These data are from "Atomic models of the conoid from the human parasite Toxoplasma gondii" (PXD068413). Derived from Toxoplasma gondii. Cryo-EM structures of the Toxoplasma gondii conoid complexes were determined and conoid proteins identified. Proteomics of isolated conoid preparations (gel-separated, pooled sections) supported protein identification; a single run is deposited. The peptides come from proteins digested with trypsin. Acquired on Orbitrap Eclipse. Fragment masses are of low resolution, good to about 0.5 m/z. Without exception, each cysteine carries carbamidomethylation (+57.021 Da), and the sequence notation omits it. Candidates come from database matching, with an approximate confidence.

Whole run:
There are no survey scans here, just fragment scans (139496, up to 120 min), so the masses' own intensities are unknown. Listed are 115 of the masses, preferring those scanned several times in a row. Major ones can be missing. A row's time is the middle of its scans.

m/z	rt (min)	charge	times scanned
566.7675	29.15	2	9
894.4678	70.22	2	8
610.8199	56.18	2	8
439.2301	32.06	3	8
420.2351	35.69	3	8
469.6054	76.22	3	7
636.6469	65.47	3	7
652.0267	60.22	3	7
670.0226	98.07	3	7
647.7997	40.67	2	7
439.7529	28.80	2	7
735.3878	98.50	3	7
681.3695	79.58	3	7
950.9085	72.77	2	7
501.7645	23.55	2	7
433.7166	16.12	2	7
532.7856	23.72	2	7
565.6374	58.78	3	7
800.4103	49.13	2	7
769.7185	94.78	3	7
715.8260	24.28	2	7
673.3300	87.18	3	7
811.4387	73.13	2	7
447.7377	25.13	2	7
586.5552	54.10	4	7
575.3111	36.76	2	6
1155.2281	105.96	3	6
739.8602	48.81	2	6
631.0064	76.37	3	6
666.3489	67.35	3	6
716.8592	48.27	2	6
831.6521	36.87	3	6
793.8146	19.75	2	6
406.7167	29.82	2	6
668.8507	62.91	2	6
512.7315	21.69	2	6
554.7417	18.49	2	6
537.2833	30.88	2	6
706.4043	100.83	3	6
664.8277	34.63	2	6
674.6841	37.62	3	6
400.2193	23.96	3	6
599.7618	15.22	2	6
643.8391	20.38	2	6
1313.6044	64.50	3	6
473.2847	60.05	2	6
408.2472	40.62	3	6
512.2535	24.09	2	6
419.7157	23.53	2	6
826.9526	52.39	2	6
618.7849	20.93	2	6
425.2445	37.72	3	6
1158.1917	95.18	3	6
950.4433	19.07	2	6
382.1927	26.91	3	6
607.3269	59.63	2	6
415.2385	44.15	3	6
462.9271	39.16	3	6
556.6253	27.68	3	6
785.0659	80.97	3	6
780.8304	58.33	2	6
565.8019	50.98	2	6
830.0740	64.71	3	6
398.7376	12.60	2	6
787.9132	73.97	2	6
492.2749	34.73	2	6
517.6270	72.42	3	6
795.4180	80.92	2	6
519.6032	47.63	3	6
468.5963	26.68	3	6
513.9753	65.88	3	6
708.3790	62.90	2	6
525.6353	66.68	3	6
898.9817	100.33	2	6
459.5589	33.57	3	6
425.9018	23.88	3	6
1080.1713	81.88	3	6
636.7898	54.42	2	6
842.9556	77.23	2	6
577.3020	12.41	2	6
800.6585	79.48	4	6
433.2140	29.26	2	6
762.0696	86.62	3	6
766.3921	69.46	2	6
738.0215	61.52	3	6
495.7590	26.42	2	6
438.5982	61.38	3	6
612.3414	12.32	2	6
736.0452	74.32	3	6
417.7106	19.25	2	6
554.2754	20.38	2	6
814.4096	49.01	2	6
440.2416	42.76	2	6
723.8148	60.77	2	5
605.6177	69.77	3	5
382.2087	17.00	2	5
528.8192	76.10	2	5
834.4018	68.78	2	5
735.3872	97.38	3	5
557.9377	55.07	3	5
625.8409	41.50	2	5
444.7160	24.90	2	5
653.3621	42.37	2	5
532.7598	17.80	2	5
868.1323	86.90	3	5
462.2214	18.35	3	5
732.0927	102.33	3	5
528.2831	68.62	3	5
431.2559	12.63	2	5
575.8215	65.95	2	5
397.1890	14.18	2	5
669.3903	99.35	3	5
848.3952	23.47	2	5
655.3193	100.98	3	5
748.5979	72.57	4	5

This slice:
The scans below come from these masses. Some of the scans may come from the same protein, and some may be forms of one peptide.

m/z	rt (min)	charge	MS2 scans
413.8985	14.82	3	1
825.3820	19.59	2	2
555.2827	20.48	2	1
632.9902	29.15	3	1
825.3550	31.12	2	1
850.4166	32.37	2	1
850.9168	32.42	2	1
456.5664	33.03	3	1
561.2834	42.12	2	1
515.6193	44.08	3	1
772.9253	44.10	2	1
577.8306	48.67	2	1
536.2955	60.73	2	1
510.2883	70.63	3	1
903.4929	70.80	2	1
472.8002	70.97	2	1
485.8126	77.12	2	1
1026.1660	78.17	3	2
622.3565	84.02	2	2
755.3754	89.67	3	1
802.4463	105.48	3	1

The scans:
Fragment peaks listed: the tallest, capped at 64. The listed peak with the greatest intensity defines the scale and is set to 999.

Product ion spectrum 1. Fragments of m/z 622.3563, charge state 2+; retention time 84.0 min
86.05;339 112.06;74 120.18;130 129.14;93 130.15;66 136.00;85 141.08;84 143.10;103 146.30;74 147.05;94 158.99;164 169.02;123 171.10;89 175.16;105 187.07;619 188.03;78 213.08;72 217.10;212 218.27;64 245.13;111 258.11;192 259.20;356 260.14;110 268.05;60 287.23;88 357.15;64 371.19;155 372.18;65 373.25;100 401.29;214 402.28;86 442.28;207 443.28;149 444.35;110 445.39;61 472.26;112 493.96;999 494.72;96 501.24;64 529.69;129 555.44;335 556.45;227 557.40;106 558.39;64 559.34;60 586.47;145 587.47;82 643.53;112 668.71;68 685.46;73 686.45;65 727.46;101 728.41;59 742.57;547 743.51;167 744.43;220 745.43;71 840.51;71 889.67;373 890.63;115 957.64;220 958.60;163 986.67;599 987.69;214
Labelled peaks:
147.05	y1 +K
586.47	y6
685.46	y7 +V
742.57	y8 +G
889.67	y9 +F
986.67	y10 +P
493.96	y10++
187.07	b2 +DA
258.11	b3 +A
559.34	b6 +PFG
129.14	y1-H2O
86.05	Imm-L/I
120.18	Imm-F
743.51	y8 isotope
890.63	y9 isotope
987.69	y10 isotope
Best match: DAAPFGVAIAALK 99%
Protein: Uncharacterized protein (TGRH88_079550, A0A7J6K645)

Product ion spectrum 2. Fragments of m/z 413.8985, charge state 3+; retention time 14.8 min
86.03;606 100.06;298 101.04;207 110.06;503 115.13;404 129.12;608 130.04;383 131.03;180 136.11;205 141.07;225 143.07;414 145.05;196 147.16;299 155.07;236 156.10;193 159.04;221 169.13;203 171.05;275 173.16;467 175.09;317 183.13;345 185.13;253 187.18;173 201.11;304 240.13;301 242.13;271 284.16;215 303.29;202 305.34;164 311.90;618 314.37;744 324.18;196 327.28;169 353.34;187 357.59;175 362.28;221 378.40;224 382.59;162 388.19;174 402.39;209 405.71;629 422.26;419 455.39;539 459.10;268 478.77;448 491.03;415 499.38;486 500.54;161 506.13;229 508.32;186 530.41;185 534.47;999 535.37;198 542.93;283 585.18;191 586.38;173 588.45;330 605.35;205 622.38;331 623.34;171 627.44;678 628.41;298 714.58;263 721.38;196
Labelled peaks:
175.09	y1 +R
622.38	y5
311.90	y5++
362.28	y6++ +T
405.71	y7++ +S
455.39	y8++ +V
491.03	y9++ +A
534.47	y10++ +S
585.18	y11++ +T
173.16	b2 +AT
508.32	y4-NH3
605.35	y5-NH3
155.07	b2-H2O
145.05	a2
242.13	b3-H2O or y6+++
623.34	y5 isotope
Best match: ATSAVSTPPRPR 99%
Protein: Uncharacterized protein (TGRH88_079550, A0A7J6K645)

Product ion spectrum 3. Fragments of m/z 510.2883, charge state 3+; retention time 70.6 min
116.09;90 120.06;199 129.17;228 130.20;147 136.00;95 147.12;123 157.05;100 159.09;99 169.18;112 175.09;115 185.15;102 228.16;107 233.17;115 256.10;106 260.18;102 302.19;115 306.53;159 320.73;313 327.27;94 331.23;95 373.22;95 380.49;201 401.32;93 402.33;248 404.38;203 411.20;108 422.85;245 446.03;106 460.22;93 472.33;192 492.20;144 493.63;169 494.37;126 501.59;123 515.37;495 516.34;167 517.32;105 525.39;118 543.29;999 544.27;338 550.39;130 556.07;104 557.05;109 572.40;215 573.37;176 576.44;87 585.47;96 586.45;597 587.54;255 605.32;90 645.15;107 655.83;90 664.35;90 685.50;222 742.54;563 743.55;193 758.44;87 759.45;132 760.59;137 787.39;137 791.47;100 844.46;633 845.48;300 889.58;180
Against scan 1, this peptide measures about 285.15 Da heavier. The peaks in common include that scan's y1, y6, y7, y8 and y9. Shifted by that mass: scan 1's b3 to 543.29 (b5 here), b6 to 844.46 (b8 here).
Labelled peaks:
147.12	y1 +K
260.18	y2 +L
331.23	y3 +A
402.33	y4 +A
515.37	y5 +I
586.45	y6 +A
685.50	y7 +V
742.54	y8 +G
889.58	y9 +F
401.32	b3 +ERD
543.29	b5 +AA
320.73	b6++ +P
787.39	b7 +F
844.46	b8 +G
422.85	b8++
129.17	y1-H2O
373.22	a3
472.33	b4 or b9++
120.06	Imm-F
516.34	y5 isotope
544.27	b5 isotope
587.54	y6 isotope
743.55	y8 isotope
845.48	b8 isotope
Best match: ERDAAPFGVAIAALK 99%
Protein: Uncharacterized protein (TGRH88_079550, A0A7J6K645)

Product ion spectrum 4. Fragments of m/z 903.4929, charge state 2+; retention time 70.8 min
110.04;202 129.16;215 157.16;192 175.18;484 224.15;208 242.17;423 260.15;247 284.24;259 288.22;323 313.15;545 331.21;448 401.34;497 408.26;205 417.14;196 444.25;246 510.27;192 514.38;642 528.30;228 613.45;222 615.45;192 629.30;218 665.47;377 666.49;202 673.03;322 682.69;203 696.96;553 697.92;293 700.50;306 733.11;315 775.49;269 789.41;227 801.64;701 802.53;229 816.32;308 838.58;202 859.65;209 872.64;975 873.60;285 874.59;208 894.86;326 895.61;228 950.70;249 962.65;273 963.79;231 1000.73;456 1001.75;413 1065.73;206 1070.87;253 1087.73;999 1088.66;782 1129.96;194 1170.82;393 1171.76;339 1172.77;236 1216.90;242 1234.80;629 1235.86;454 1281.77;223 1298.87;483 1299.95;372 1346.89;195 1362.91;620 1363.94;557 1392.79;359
Labelled peaks:
175.18	y1 +R
288.22	y2 +L
401.34	y3 +L
514.38	y4 +L
613.45	y5 +V
700.50	y6 +S
801.64	y7 +T
872.64	y8 +A
1000.73	y9 +Q
1087.73	y10 +S
1234.80	y11 +M[+15.9949]
1362.91	y12 +Q
260.15	b3 +AST
331.21	b4 +A
444.25	b5 +L
157.16	y1-H2O
242.17	b3-H2O
313.15	b4-H2O
789.41	b8-NH3
894.86	parent-H2O++
802.53	y7 isotope
873.60	y8 isotope
1088.66	y10 isotope
1235.86	y11 isotope
1363.94	y12 isotope
Best match: ASTALQM[+15.9949]SQATSVLLLR 99%
Protein: Uncharacterized protein (TGRH88_079550, A0A7J6K645)

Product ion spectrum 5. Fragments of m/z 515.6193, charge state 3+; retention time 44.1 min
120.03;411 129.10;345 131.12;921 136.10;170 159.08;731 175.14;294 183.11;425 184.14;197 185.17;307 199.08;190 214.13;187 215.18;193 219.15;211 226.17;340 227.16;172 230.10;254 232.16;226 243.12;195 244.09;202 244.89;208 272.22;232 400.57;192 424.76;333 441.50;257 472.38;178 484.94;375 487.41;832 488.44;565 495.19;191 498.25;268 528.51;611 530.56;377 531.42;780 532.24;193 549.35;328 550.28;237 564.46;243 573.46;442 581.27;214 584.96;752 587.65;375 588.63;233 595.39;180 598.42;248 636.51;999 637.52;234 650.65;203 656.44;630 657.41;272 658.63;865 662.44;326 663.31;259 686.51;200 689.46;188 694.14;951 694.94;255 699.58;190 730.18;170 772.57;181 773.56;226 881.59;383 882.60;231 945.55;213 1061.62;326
Labelled peaks:
175.14	y1 +R
272.22	y2 +P
472.38	y4 +LS
656.44	y6 +PS
881.59	y8 +PK
441.50	y8++
484.94	y9++ +S
528.51	y10++ +S
584.96	y11++ +L
658.63	y12++ +F
694.14	y13++ +A
159.08	b2 +SA
230.10	b3 +A
131.12	a2
120.03	Imm-F
657.41	y6 isotope
882.60	y8 isotope
Best match: SAAFLSSPKPSLSPR 99%
Protein: Uncharacterized protein (TGRH88_079550, A0A7J6K645)

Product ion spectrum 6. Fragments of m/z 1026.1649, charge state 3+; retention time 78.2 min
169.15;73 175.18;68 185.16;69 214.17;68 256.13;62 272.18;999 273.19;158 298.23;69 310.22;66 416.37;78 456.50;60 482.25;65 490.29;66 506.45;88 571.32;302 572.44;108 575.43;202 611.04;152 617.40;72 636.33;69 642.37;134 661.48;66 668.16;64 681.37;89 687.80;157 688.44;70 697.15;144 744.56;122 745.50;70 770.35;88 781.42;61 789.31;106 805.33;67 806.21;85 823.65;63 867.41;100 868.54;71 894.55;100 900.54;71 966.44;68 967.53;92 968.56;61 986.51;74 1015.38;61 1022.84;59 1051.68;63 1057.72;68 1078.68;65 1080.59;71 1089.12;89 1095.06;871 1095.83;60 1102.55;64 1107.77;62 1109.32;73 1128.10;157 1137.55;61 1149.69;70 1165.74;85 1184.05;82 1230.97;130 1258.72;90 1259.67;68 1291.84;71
Labelled peaks:
175.18	y1 +R
272.18	y2 +P
571.32	y5 +PSD
642.37	y6 +A
770.35	y7 +Q
986.51	y9 +SE
1258.72	y12 +SNA
185.16	b2 +LA
256.13	b3 +A
482.25	b5 +PE
636.33	b7 +PG
1078.68	b13
1149.69	b14 +A
575.43	b14++
611.04	b15++ +A
697.15	b17++ +AT
789.31	b19++ +LA
687.80	b17-H2O++
744.56	b18-H2O++
1080.59	b25-H2O++
572.44	y5 isotope
1259.67	y12 isotope
Best match: LAAPEPGAGGDAAAAATLALESNASEQAPSDPR 99%
Protein: Uncharacterized protein (TGRH88_079550, A0A7J6K645)

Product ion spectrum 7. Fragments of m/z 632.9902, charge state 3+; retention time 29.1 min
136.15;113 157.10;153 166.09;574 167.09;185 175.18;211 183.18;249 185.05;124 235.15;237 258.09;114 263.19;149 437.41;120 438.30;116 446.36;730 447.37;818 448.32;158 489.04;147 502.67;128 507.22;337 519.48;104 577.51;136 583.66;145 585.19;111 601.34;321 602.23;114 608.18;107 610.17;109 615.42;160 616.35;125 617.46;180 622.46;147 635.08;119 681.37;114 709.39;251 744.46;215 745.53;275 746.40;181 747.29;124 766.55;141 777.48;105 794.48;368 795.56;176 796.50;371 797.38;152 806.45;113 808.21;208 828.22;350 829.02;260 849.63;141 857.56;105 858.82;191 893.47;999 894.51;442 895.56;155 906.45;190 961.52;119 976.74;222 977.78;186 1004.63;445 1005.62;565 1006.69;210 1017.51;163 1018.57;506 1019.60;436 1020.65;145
Labelled peaks:
175.18	y1 +R
507.22	y5
622.46	y6 +D
709.39	y7 +S
796.50	y8 +S
893.47	y9 +P
447.37	y9++
828.22	y17++
681.37	b8
794.48	b9 +L
446.36	b10++ +P
1004.63	b11 +I
777.48	b9-NH3
437.41	b10-H2O++
795.56	b9 isotope
797.38	y8 isotope
894.51	y9 isotope
Best match: GGQGGARPLPIPSSDASSSR 99%
Protein: Uncharacterized protein (TGRH88_079550, A0A7J6K645)

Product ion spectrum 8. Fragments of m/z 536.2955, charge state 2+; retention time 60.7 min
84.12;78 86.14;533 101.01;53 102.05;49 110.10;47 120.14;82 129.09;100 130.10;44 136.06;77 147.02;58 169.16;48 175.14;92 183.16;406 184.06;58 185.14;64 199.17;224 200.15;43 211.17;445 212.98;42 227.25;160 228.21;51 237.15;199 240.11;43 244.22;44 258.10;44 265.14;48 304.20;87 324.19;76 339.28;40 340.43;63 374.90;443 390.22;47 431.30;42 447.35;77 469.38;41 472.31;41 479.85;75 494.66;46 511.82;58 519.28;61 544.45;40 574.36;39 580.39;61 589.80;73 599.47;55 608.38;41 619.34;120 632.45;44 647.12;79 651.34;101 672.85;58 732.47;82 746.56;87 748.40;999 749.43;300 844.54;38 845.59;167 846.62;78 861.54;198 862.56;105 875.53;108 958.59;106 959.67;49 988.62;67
Labelled peaks:
175.14	y1 +R
304.20	y2 +E
580.39	y4 +FE
651.34	y5 +A
748.40	y6 +P
374.90	y6++
861.54	y7 +L
431.30	y7++
958.59	y8 +P
479.85	y8++
211.17	b2 +LP
324.19	b3 +L
844.54	y7-NH3
183.16	a2
120.14	Imm-F
749.43	y6 isotope
862.56	y7 isotope
959.67	y8 isotope
Best match: LPLPAFEER 99%
Protein: Uncharacterized protein (TGRH88_079550, A0A7J6K645)

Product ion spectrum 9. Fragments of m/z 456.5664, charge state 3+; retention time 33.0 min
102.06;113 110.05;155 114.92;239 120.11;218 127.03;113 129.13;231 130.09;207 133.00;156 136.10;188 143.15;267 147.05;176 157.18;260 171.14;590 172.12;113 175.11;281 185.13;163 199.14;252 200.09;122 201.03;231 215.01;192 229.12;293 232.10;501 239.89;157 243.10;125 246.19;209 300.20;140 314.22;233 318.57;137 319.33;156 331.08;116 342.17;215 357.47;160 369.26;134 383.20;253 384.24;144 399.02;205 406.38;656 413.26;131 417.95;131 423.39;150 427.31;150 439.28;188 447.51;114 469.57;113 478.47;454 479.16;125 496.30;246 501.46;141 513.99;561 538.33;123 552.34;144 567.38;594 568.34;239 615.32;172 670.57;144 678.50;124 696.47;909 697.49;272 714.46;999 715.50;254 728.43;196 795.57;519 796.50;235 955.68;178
Labelled peaks:
175.11	y1 +R
246.19	y2 +A
383.20	y3 +H
496.30	y4 +L
567.38	y5 +A
696.47	y6 +E
795.57	y7 +V
478.47	y8++ +C
513.99	y9++ +A
229.12	b4
342.17	b5 +I
413.26	b6 +A
314.22	a5
110.05	Imm-H
568.34	y5 isotope
697.49	y6 isotope
796.50	y7 isotope
Best match: GGGGIACVEALHAR 99%
Protein: Uncharacterized protein (TGRH88_079550, A0A7J6K645)

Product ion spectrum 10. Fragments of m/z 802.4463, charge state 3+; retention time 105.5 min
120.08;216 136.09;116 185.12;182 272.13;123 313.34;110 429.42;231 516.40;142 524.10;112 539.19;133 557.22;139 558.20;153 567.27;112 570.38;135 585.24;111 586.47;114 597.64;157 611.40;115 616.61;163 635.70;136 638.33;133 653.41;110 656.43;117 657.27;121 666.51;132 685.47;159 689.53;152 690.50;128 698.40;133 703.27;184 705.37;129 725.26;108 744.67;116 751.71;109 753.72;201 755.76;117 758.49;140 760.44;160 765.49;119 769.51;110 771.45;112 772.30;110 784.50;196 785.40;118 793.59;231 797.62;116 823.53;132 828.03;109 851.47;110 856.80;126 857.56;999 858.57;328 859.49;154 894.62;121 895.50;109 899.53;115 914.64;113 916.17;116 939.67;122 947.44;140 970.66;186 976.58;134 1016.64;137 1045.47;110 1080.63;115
Labelled peaks:
272.13	y2 +PR
703.27	y7
760.44	y8 +G
857.56	y9 +P
970.66	y10 +L
698.40	y14++
185.12	b2 +LA
585.24	b6
753.72	b8 +PA
823.53	b16++
685.47	y7-H2O
429.42	y9++ or y4-NH3
858.57	y9 isotope
Best match: LALSLSPAPCLAQLLPGASVSSPR 90%
Protein: Uncharacterized protein (TGRH88_079550, A0A7J6K645)

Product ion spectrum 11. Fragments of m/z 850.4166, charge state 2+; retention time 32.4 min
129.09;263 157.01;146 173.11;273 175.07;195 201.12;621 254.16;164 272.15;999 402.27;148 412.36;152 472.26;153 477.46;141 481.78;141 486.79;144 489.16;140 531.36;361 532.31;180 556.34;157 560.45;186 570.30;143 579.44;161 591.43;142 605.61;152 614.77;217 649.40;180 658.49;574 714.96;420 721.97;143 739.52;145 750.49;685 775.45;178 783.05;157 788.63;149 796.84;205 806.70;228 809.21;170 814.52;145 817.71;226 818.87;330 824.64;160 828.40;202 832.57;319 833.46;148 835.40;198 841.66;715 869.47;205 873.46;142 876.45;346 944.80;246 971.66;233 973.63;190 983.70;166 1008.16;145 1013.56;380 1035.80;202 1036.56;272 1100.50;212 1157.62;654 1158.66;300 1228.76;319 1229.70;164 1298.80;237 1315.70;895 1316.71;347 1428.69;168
Labelled peaks:
175.07	y1 +R
402.27	y3 +NL
531.36	y4 +E
775.45	y6 +ED
876.45	y7 +T
1013.56	y8 +H
1100.50	y9 +S
1157.62	y10 +G
579.44	y10++
1228.76	y11 +A
1315.70	y12 +S
658.49	y12++
1428.69	y13 +L
714.96	y13++
750.49	y14++ +A
201.12	b2 +SL
272.15	b3 +A
472.26	b5 +LS
824.64	b9
254.16	b3-H2O
1036.56	b11-H2O
173.11	a2
841.66	parent-H2O++
1158.66	y10 isotope
1229.70	y11 isotope
1316.71	y12 isotope
Best match: SLALSAGSHTEDENLR 99%
Protein: Uncharacterized protein (TGRH88_079550, A0A7J6K645)

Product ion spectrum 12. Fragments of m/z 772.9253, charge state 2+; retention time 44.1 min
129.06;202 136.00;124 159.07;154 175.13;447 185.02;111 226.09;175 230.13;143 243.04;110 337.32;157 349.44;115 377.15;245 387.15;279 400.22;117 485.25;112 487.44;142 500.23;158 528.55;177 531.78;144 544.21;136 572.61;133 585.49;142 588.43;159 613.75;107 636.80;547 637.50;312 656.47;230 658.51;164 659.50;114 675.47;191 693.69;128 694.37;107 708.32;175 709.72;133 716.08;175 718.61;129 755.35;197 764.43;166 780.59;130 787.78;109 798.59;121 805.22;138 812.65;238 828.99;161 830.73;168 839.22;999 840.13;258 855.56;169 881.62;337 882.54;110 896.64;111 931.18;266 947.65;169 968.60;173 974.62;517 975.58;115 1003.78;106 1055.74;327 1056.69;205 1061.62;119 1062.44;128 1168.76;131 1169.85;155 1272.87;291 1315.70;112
Same neutral mass as scan 5, in a different charge state and at about the same time. Recurring here: scan 5's b2, b3, y1, y6, y8 and y12++.
Labelled peaks:
175.13	y1 +R
656.47	y6
881.62	y8 +PK
1055.74	y10 +SS
1168.76	y11 +L
1315.70	y12 +F
658.51	y12++
159.07	b2 +SA
230.13	b3 +A
377.15	b4 +F
637.50	b13++
968.60	y9 or b10-H2O
882.54	y8 isotope
1056.69	y10 isotope
Best match: SAAFLSSPKPSLSPR 99%
Protein: Uncharacterized protein (TGRH88_079550, A0A7J6K645)

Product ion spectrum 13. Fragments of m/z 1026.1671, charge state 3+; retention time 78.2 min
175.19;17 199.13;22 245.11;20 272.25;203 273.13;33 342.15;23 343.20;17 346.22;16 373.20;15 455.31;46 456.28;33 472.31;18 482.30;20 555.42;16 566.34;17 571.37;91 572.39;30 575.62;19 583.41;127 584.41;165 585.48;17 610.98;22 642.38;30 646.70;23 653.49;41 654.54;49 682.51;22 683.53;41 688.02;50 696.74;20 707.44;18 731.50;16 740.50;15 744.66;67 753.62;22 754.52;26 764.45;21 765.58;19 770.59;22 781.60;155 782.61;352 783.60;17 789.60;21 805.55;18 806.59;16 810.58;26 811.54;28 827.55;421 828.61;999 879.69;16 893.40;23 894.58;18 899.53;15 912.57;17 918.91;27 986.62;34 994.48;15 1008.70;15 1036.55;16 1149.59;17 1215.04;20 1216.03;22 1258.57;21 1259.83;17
Same precursor as scan 6 and at about the same time. Recurring here: that scan's y2, y5, y6, y7, y9 and y12.
Labelled peaks:
272.25	y2 +PR
571.37	y5 +PSD
642.38	y6 +A
770.59	y7 +Q
986.62	y9 +SE
1258.57	y12 +SNA
893.40	y17++
764.45	b9
688.02	b17-H2O++
744.66	b18-H2O++
572.39	y5 isotope
Best match: LAAPEPGAGGDAAAAATLALESNASEQAPSDPR 90%
Protein: Uncharacterized protein (TGRH88_079550, A0A7J6K645)

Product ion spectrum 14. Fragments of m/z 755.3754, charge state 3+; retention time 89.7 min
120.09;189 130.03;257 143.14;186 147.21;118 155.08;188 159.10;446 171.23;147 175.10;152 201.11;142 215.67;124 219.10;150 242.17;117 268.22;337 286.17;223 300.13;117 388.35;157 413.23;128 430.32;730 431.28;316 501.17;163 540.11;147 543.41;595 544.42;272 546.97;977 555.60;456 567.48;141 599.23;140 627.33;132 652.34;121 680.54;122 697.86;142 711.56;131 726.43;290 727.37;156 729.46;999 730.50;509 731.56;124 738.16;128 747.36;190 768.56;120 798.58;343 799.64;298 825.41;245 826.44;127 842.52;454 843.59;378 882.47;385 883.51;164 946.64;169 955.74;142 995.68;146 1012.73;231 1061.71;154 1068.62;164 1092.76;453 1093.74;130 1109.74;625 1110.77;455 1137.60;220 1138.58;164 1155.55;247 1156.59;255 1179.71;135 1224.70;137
Labelled peaks:
175.10	y1 +R
430.32	y4 +PAS
215.67	y4++
543.41	y5 +L
729.46	y6 +W
842.52	y7 +L
955.74	y8 +L
1012.73	y9 +G
1109.74	y10 +P
555.60	y10++
599.23	y11++ +S
726.43	b7
825.41	b8 +V
882.47	b9 +G
1068.62	b10 +W
1155.55	b11 +S
768.56	b15++
995.68	y9-NH3
1179.71	y11-NH3
413.23	b8++ or y4-NH3
159.10	Imm-W
544.42	y5 isotope
727.37	b7 isotope
730.50	y6 isotope
826.44	b8 isotope
883.51	b9 isotope
1110.77	y10 isotope
Best match: VSHDDGDVGWSPGLLWLPASR 99%
Protein: Uncharacterized protein (TGRH88_079550, A0A7J6K645)

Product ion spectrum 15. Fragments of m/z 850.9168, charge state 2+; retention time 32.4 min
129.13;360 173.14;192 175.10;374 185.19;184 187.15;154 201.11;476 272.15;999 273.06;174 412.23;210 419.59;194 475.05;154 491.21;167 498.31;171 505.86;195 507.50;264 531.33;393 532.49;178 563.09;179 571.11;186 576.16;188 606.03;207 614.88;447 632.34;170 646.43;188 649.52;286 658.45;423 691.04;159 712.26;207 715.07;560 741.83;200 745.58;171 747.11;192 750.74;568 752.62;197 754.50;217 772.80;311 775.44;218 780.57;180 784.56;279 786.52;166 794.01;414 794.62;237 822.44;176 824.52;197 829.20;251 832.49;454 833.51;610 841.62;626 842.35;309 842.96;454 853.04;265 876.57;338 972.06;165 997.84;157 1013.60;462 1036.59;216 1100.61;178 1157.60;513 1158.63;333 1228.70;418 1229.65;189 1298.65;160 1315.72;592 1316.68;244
Labelled peaks:
175.10	y1 +R
531.33	y4 +ENL
646.43	y5 +D
775.44	y6 +E
876.57	y7 +T
1013.60	y8 +H
507.50	y8++
1100.61	y9 +S
1157.60	y10 +G
1228.70	y11 +A
614.88	y11++
1315.72	y12 +S
658.45	y12++
715.07	y13++ +L
750.74	y14++ +A
201.11	b2 +SL
272.15	b3 +A
824.52	b9
1298.65	b13
1036.59	b11-H2O
173.14	a2
841.62	parent-H2O++
842.35	parent-NH3++
532.49	y4 isotope
1158.63	y10 isotope
1229.65	y11 isotope
1316.68	y12 isotope
Best match: SLALSAGSHTEDENLR selected as M+1 99%
Protein: Uncharacterized protein (TGRH88_079550, A0A7J6K645)

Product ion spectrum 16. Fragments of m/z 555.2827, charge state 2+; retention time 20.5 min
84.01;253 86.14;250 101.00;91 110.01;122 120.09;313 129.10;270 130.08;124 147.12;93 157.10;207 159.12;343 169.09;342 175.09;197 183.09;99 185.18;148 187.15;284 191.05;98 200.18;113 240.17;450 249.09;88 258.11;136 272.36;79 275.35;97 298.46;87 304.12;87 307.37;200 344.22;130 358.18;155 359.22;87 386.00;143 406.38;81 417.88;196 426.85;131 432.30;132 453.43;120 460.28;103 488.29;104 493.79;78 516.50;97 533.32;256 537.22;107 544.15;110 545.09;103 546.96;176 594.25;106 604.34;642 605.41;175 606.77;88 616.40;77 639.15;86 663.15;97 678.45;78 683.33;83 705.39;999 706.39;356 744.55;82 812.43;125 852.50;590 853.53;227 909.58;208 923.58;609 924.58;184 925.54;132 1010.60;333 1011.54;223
Labelled peaks:
175.09	y1 +R
304.12	y2 +E
432.30	y3 +Q
533.32	y4 +T
604.34	y5 +A
705.39	y6 +T
852.50	y7 +F
426.85	y7++
923.58	y8 +A
1010.60	y9 +S
187.15	b2 +VS
258.11	b3 +A
678.45	b7
157.10	y1-H2O
169.09	b2-H2O
240.17	b3-H2O
488.29	b5-H2O
159.12	a2
120.09	Imm-F
605.41	y5 isotope
706.39	y6 isotope
853.53	y7 isotope
924.58	y8 isotope
1011.54	y9 isotope
Best match: VSAFTATQER 99%
Protein: Uncharacterized protein (TGRH88_079550, A0A7J6K645)

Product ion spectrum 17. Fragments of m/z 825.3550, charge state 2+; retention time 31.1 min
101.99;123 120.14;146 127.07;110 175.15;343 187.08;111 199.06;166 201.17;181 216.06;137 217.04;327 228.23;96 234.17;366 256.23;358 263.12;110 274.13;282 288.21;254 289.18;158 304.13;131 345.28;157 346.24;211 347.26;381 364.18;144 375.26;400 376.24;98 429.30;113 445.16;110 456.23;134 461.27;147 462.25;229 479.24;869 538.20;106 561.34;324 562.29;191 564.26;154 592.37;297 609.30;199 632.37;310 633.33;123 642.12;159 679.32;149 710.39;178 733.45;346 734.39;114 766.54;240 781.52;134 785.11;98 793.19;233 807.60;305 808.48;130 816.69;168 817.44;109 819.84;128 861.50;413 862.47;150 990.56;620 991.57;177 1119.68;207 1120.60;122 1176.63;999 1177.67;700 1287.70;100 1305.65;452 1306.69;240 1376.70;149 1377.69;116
Labelled peaks:
175.15	y1 +R
304.13	y2 +E
375.26	y3 +A
561.34	y4 +W
632.37	y5 +A
733.45	y6 +T
861.50	y7 +Q
990.56	y8 +E
1119.68	y9 +E
1176.63	y10 +G
1305.65	y11 +E
1376.70	y12 +A
274.13	b3 +GSE
345.28	b4 +A
127.07	b2-H2O
256.23	b3-H2O
456.23	b5-H2O
816.69	parent-H2O++
376.24	y3 isotope
633.33	y5 isotope
734.39	y6 isotope
862.47	y7 isotope
991.57	y8 isotope
1120.60	y9 isotope
1177.67	y10 isotope
1306.69	y11 isotope
1377.69	y12 isotope
Best match: GSEAEGEEQTAWAER 99%
Protein: Uncharacterized protein (TGRH88_079550, A0A7J6K645)

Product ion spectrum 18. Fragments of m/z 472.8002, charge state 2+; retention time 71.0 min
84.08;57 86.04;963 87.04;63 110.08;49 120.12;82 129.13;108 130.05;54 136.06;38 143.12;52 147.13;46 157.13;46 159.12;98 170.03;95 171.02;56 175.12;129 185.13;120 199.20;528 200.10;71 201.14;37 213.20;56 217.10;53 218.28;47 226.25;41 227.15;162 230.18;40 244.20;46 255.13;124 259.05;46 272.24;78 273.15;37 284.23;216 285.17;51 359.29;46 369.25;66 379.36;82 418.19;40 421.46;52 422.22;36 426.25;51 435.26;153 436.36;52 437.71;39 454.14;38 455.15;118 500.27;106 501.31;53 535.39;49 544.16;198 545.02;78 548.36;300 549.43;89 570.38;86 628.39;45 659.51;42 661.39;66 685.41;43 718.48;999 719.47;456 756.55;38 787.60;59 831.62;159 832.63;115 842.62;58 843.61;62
Labelled peaks:
175.12	y1 +R
272.24	y2 +P
435.26	y3 +Y
548.36	y4 +L
661.39	y5 +L
718.48	y6 +G
831.62	y7 +L
227.15	b2 +LL
284.23	b3 +G
157.13	y1-H2O
255.13	y2-NH3
379.36	b4-H2O
199.20	a2
136.06	Imm-Y
436.36	y3 isotope
549.43	y4 isotope
719.47	y6 isotope
Best match: LLGLLYPR 99%
Protein: Uncharacterized protein (TGRH88_079550, A0A7J6K645)

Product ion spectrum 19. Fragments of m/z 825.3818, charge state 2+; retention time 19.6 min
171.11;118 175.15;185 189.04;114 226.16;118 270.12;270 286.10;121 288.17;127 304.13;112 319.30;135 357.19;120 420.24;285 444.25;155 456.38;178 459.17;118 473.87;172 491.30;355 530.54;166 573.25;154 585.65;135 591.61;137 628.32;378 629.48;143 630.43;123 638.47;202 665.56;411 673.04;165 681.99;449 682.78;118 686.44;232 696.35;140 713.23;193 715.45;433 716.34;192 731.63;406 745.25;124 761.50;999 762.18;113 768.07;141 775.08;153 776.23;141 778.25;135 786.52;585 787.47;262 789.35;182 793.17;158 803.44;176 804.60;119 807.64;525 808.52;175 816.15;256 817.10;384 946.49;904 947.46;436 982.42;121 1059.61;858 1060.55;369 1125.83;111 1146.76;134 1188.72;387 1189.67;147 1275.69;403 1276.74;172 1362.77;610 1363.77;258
Labelled peaks:
175.15	y1 +R
319.30	y3 +SG
420.24	y4 +T
491.30	y5 +A
628.32	y6 +H
715.45	y7 +S
786.52	y8 +A
946.49	y9 +C
473.87	y9++
1059.61	y10 +L
530.54	y10++
1188.72	y11 +E
1275.69	y12 +S
638.47	y12++
1362.77	y13 +S
681.99	y13++
731.63	y14++ +V
775.08	y15++ +S
189.04	b2 +TS
288.17	b3 +V
171.11	b2-H2O
357.19	b4-H2O
444.25	b5-H2O
573.25	b6-H2O
686.44	b7-H2O
629.48	y6 isotope
716.34	y7 isotope
787.47	y8 isotope
947.46	y9 isotope
1060.55	y10 isotope
1189.67	y11 isotope
1276.74	y12 isotope
1363.77	y13 isotope
Best match: TSVSSELCASHATSGR 99%
Protein: Uncharacterized protein (TGRH88_079550, A0A7J6K645)

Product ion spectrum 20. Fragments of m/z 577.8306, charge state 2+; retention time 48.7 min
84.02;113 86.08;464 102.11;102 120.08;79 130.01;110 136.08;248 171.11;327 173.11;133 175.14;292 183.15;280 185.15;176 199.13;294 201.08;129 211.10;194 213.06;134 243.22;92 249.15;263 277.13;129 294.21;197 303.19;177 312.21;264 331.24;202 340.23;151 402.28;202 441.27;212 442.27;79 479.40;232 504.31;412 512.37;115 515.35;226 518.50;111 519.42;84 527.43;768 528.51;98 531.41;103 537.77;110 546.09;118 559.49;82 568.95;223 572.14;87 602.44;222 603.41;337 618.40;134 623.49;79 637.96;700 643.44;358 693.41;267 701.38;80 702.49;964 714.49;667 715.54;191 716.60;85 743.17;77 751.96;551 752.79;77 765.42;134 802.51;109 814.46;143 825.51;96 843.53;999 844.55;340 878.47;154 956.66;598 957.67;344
Labelled peaks:
175.14	y1 +R
331.24	y3 +GV
402.28	y4 +A
515.35	y5 +L
643.44	y6 +Q
714.49	y7 +A
843.53	y8 +E
956.66	y9 +L
527.43	y10++ +P
199.13	b2 +TP
312.21	b3 +L
441.27	b4 +E
512.37	b5 +A
825.51	y8-H2O
294.21	b3-H2O
623.49	b6-NH3
171.11	a2
568.95	parent-H2O++
86.08	Imm-L/I
442.27	b4 isotope
715.54	y7 isotope
844.55	y8 isotope
957.67	y9 isotope
Best match: TPLEAQLAGVR 99%
Protein: Uncharacterized protein (TGRH88_079550, A0A7J6K645)

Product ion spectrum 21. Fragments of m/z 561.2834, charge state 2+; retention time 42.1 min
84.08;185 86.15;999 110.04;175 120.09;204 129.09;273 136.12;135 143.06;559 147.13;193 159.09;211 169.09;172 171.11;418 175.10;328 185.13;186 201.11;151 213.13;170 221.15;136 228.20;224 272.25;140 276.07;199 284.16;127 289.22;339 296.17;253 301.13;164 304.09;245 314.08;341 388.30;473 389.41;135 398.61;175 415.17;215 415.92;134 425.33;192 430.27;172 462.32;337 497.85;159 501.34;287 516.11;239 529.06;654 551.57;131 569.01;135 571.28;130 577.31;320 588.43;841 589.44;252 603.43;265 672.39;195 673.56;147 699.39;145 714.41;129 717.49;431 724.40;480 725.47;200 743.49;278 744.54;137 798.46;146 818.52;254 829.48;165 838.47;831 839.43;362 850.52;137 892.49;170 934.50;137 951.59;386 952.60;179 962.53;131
Labelled peaks:
175.10	y1 +R
304.09	y2 +E
462.32	y4 +AS
577.31	y5 +D
289.22	y5++
724.40	y6 +F
838.47	y7 +N
951.59	y8 +I
171.11	b2 +AV
284.16	b3 +I
818.52	b8
934.50	y8-NH3
714.41	b7-NH3
143.06	a2
86.15	Imm-L/I
120.09	Imm-F
725.47	y6 isotope
839.43	y7 isotope
952.60	y8 isotope
Best match: AVINFDASER 99%
Protein: Uncharacterized protein (TGRH88_079550, A0A7J6K645)

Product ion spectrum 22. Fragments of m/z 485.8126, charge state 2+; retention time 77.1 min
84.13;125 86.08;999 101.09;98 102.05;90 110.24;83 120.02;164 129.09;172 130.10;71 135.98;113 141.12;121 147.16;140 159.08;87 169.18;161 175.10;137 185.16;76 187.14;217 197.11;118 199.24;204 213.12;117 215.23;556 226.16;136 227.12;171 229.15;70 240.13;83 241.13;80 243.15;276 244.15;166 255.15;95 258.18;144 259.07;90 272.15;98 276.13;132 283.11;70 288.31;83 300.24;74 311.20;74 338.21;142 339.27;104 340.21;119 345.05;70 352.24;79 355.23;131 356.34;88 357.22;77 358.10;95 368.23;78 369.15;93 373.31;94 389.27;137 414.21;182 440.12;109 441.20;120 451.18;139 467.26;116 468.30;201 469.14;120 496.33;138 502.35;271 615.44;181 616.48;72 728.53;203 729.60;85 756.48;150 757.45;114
Labelled peaks:
147.16	y1 +K
276.13	y2 +E
389.27	y3 +L
502.35	y4 +L
615.44	y5 +L
728.53	y6 +L
243.15	b2 +EL
129.09	y1-H2O
258.18	y2-H2O
338.21	b3-H2O
215.23	a2
86.08	Imm-L/I
616.48	y5 isotope
729.60	y6 isotope
Best match: ELLLLLEK 95%
Protein: Uncharacterized protein (TGRH88_079550, A0A7J6K645)

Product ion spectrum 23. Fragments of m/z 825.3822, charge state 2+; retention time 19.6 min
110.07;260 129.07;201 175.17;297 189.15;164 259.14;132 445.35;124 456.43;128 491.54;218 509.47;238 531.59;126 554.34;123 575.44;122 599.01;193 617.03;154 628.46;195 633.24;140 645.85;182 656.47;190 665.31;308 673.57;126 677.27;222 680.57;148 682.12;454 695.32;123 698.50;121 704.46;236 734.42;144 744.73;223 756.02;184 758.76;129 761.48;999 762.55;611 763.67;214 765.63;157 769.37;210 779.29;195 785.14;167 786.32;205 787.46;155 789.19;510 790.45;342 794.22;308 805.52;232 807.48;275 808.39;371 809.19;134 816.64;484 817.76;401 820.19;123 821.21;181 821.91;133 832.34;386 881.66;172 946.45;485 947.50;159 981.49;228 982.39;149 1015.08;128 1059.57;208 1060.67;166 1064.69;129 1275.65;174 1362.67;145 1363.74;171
The same precursor as scan 19 and at about the same time. The peaks in common include that scan's y1, y6, y8, y9, y10, y12, y13 and y13++.
Labelled peaks:
175.17	y1 +R
628.46	y6
786.32	y8 +AS
946.45	y9 +C
1059.57	y10 +L
1275.65	y12 +SE
1362.67	y13 +S
682.12	y13++
189.15	b2 +TS
704.46	b7
769.37	y8-NH3
816.64	parent-H2O++
110.07	Imm-H
947.50	y9 isotope
1060.67	y10 isotope
Best match: TSVSSELCASHATSGR 99%
Protein: Uncharacterized protein (TGRH88_079550, A0A7J6K645)

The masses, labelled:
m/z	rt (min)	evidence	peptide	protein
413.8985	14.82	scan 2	ATSAVSTPPRPR	Uncharacterized protein (A0A7J6K645)
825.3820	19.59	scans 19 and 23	TSVSSELCASHATSGR	Uncharacterized protein (A0A7J6K645)
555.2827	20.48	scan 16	VSAFTATQER	Uncharacterized protein (A0A7J6K645)
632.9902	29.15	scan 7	GGQGGARPLPIPSSDASSSR	Uncharacterized protein (A0A7J6K645)
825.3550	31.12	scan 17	GSEAEGEEQTAWAER	Uncharacterized protein (A0A7J6K645)
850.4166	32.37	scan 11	SLALSAGSHTEDENLR	Uncharacterized protein (A0A7J6K645)
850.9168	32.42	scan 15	SLALSAGSHTEDENLR selected as M+1	Uncharacterized protein (A0A7J6K645)
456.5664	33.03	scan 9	GGGGIACVEALHAR	Uncharacterized protein (A0A7J6K645)
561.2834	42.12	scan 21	AVINFDASER	Uncharacterized protein (A0A7J6K645)
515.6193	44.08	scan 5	SAAFLSSPKPSLSPR	Uncharacterized protein (A0A7J6K645)
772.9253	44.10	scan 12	SAAFLSSPKPSLSPR	Uncharacterized protein (A0A7J6K645)
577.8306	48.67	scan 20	TPLEAQLAGVR	Uncharacterized protein (A0A7J6K645)
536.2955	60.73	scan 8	LPLPAFEER	Uncharacterized protein (A0A7J6K645)
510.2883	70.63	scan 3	ERDAAPFGVAIAALK	Uncharacterized protein (A0A7J6K645)
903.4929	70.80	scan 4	ASTALQM[+15.9949]SQATSVLLLR	Uncharacterized protein (A0A7J6K645)
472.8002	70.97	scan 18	LLGLLYPR	Uncharacterized protein (A0A7J6K645)
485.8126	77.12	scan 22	ELLLLLEK	Uncharacterized protein (A0A7J6K645)
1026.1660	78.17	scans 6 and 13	LAAPEPGAGGDAAAAATLALESNASEQAPSDPR	Uncharacterized protein (A0A7J6K645)
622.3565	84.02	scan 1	DAAPFGVAIAALK	Uncharacterized protein (A0A7J6K645)
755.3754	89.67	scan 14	VSHDDGDVGWSPGLLWLPASR	Uncharacterized protein (A0A7J6K645)
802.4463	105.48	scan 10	LALSLSPAPCLAQLLPGASVSSPR	Uncharacterized protein (A0A7J6K645)

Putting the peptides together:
- Scans 1, 2, 3, 4, 5, 6, 7, 8, 9, 10, 11, 12, 13, 14, 15, 16, 17, 18, 19, 20, 21, 22 and 23: 19 peptides of Uncharacterized protein (TGRH88_079550, A0A7J6K645). These scans cover residues 2438-2452, 2682-2695, 2729-2749, 2755-2762, 2931-2963, 3004-3019, 3069-3088, 3157-3167, 3171-3194, 3487-3511, 3700-3715, 3723-3732, 3751-3777, 3861-3869, 3933-3942 and 4041-4055 of its 4617 residues.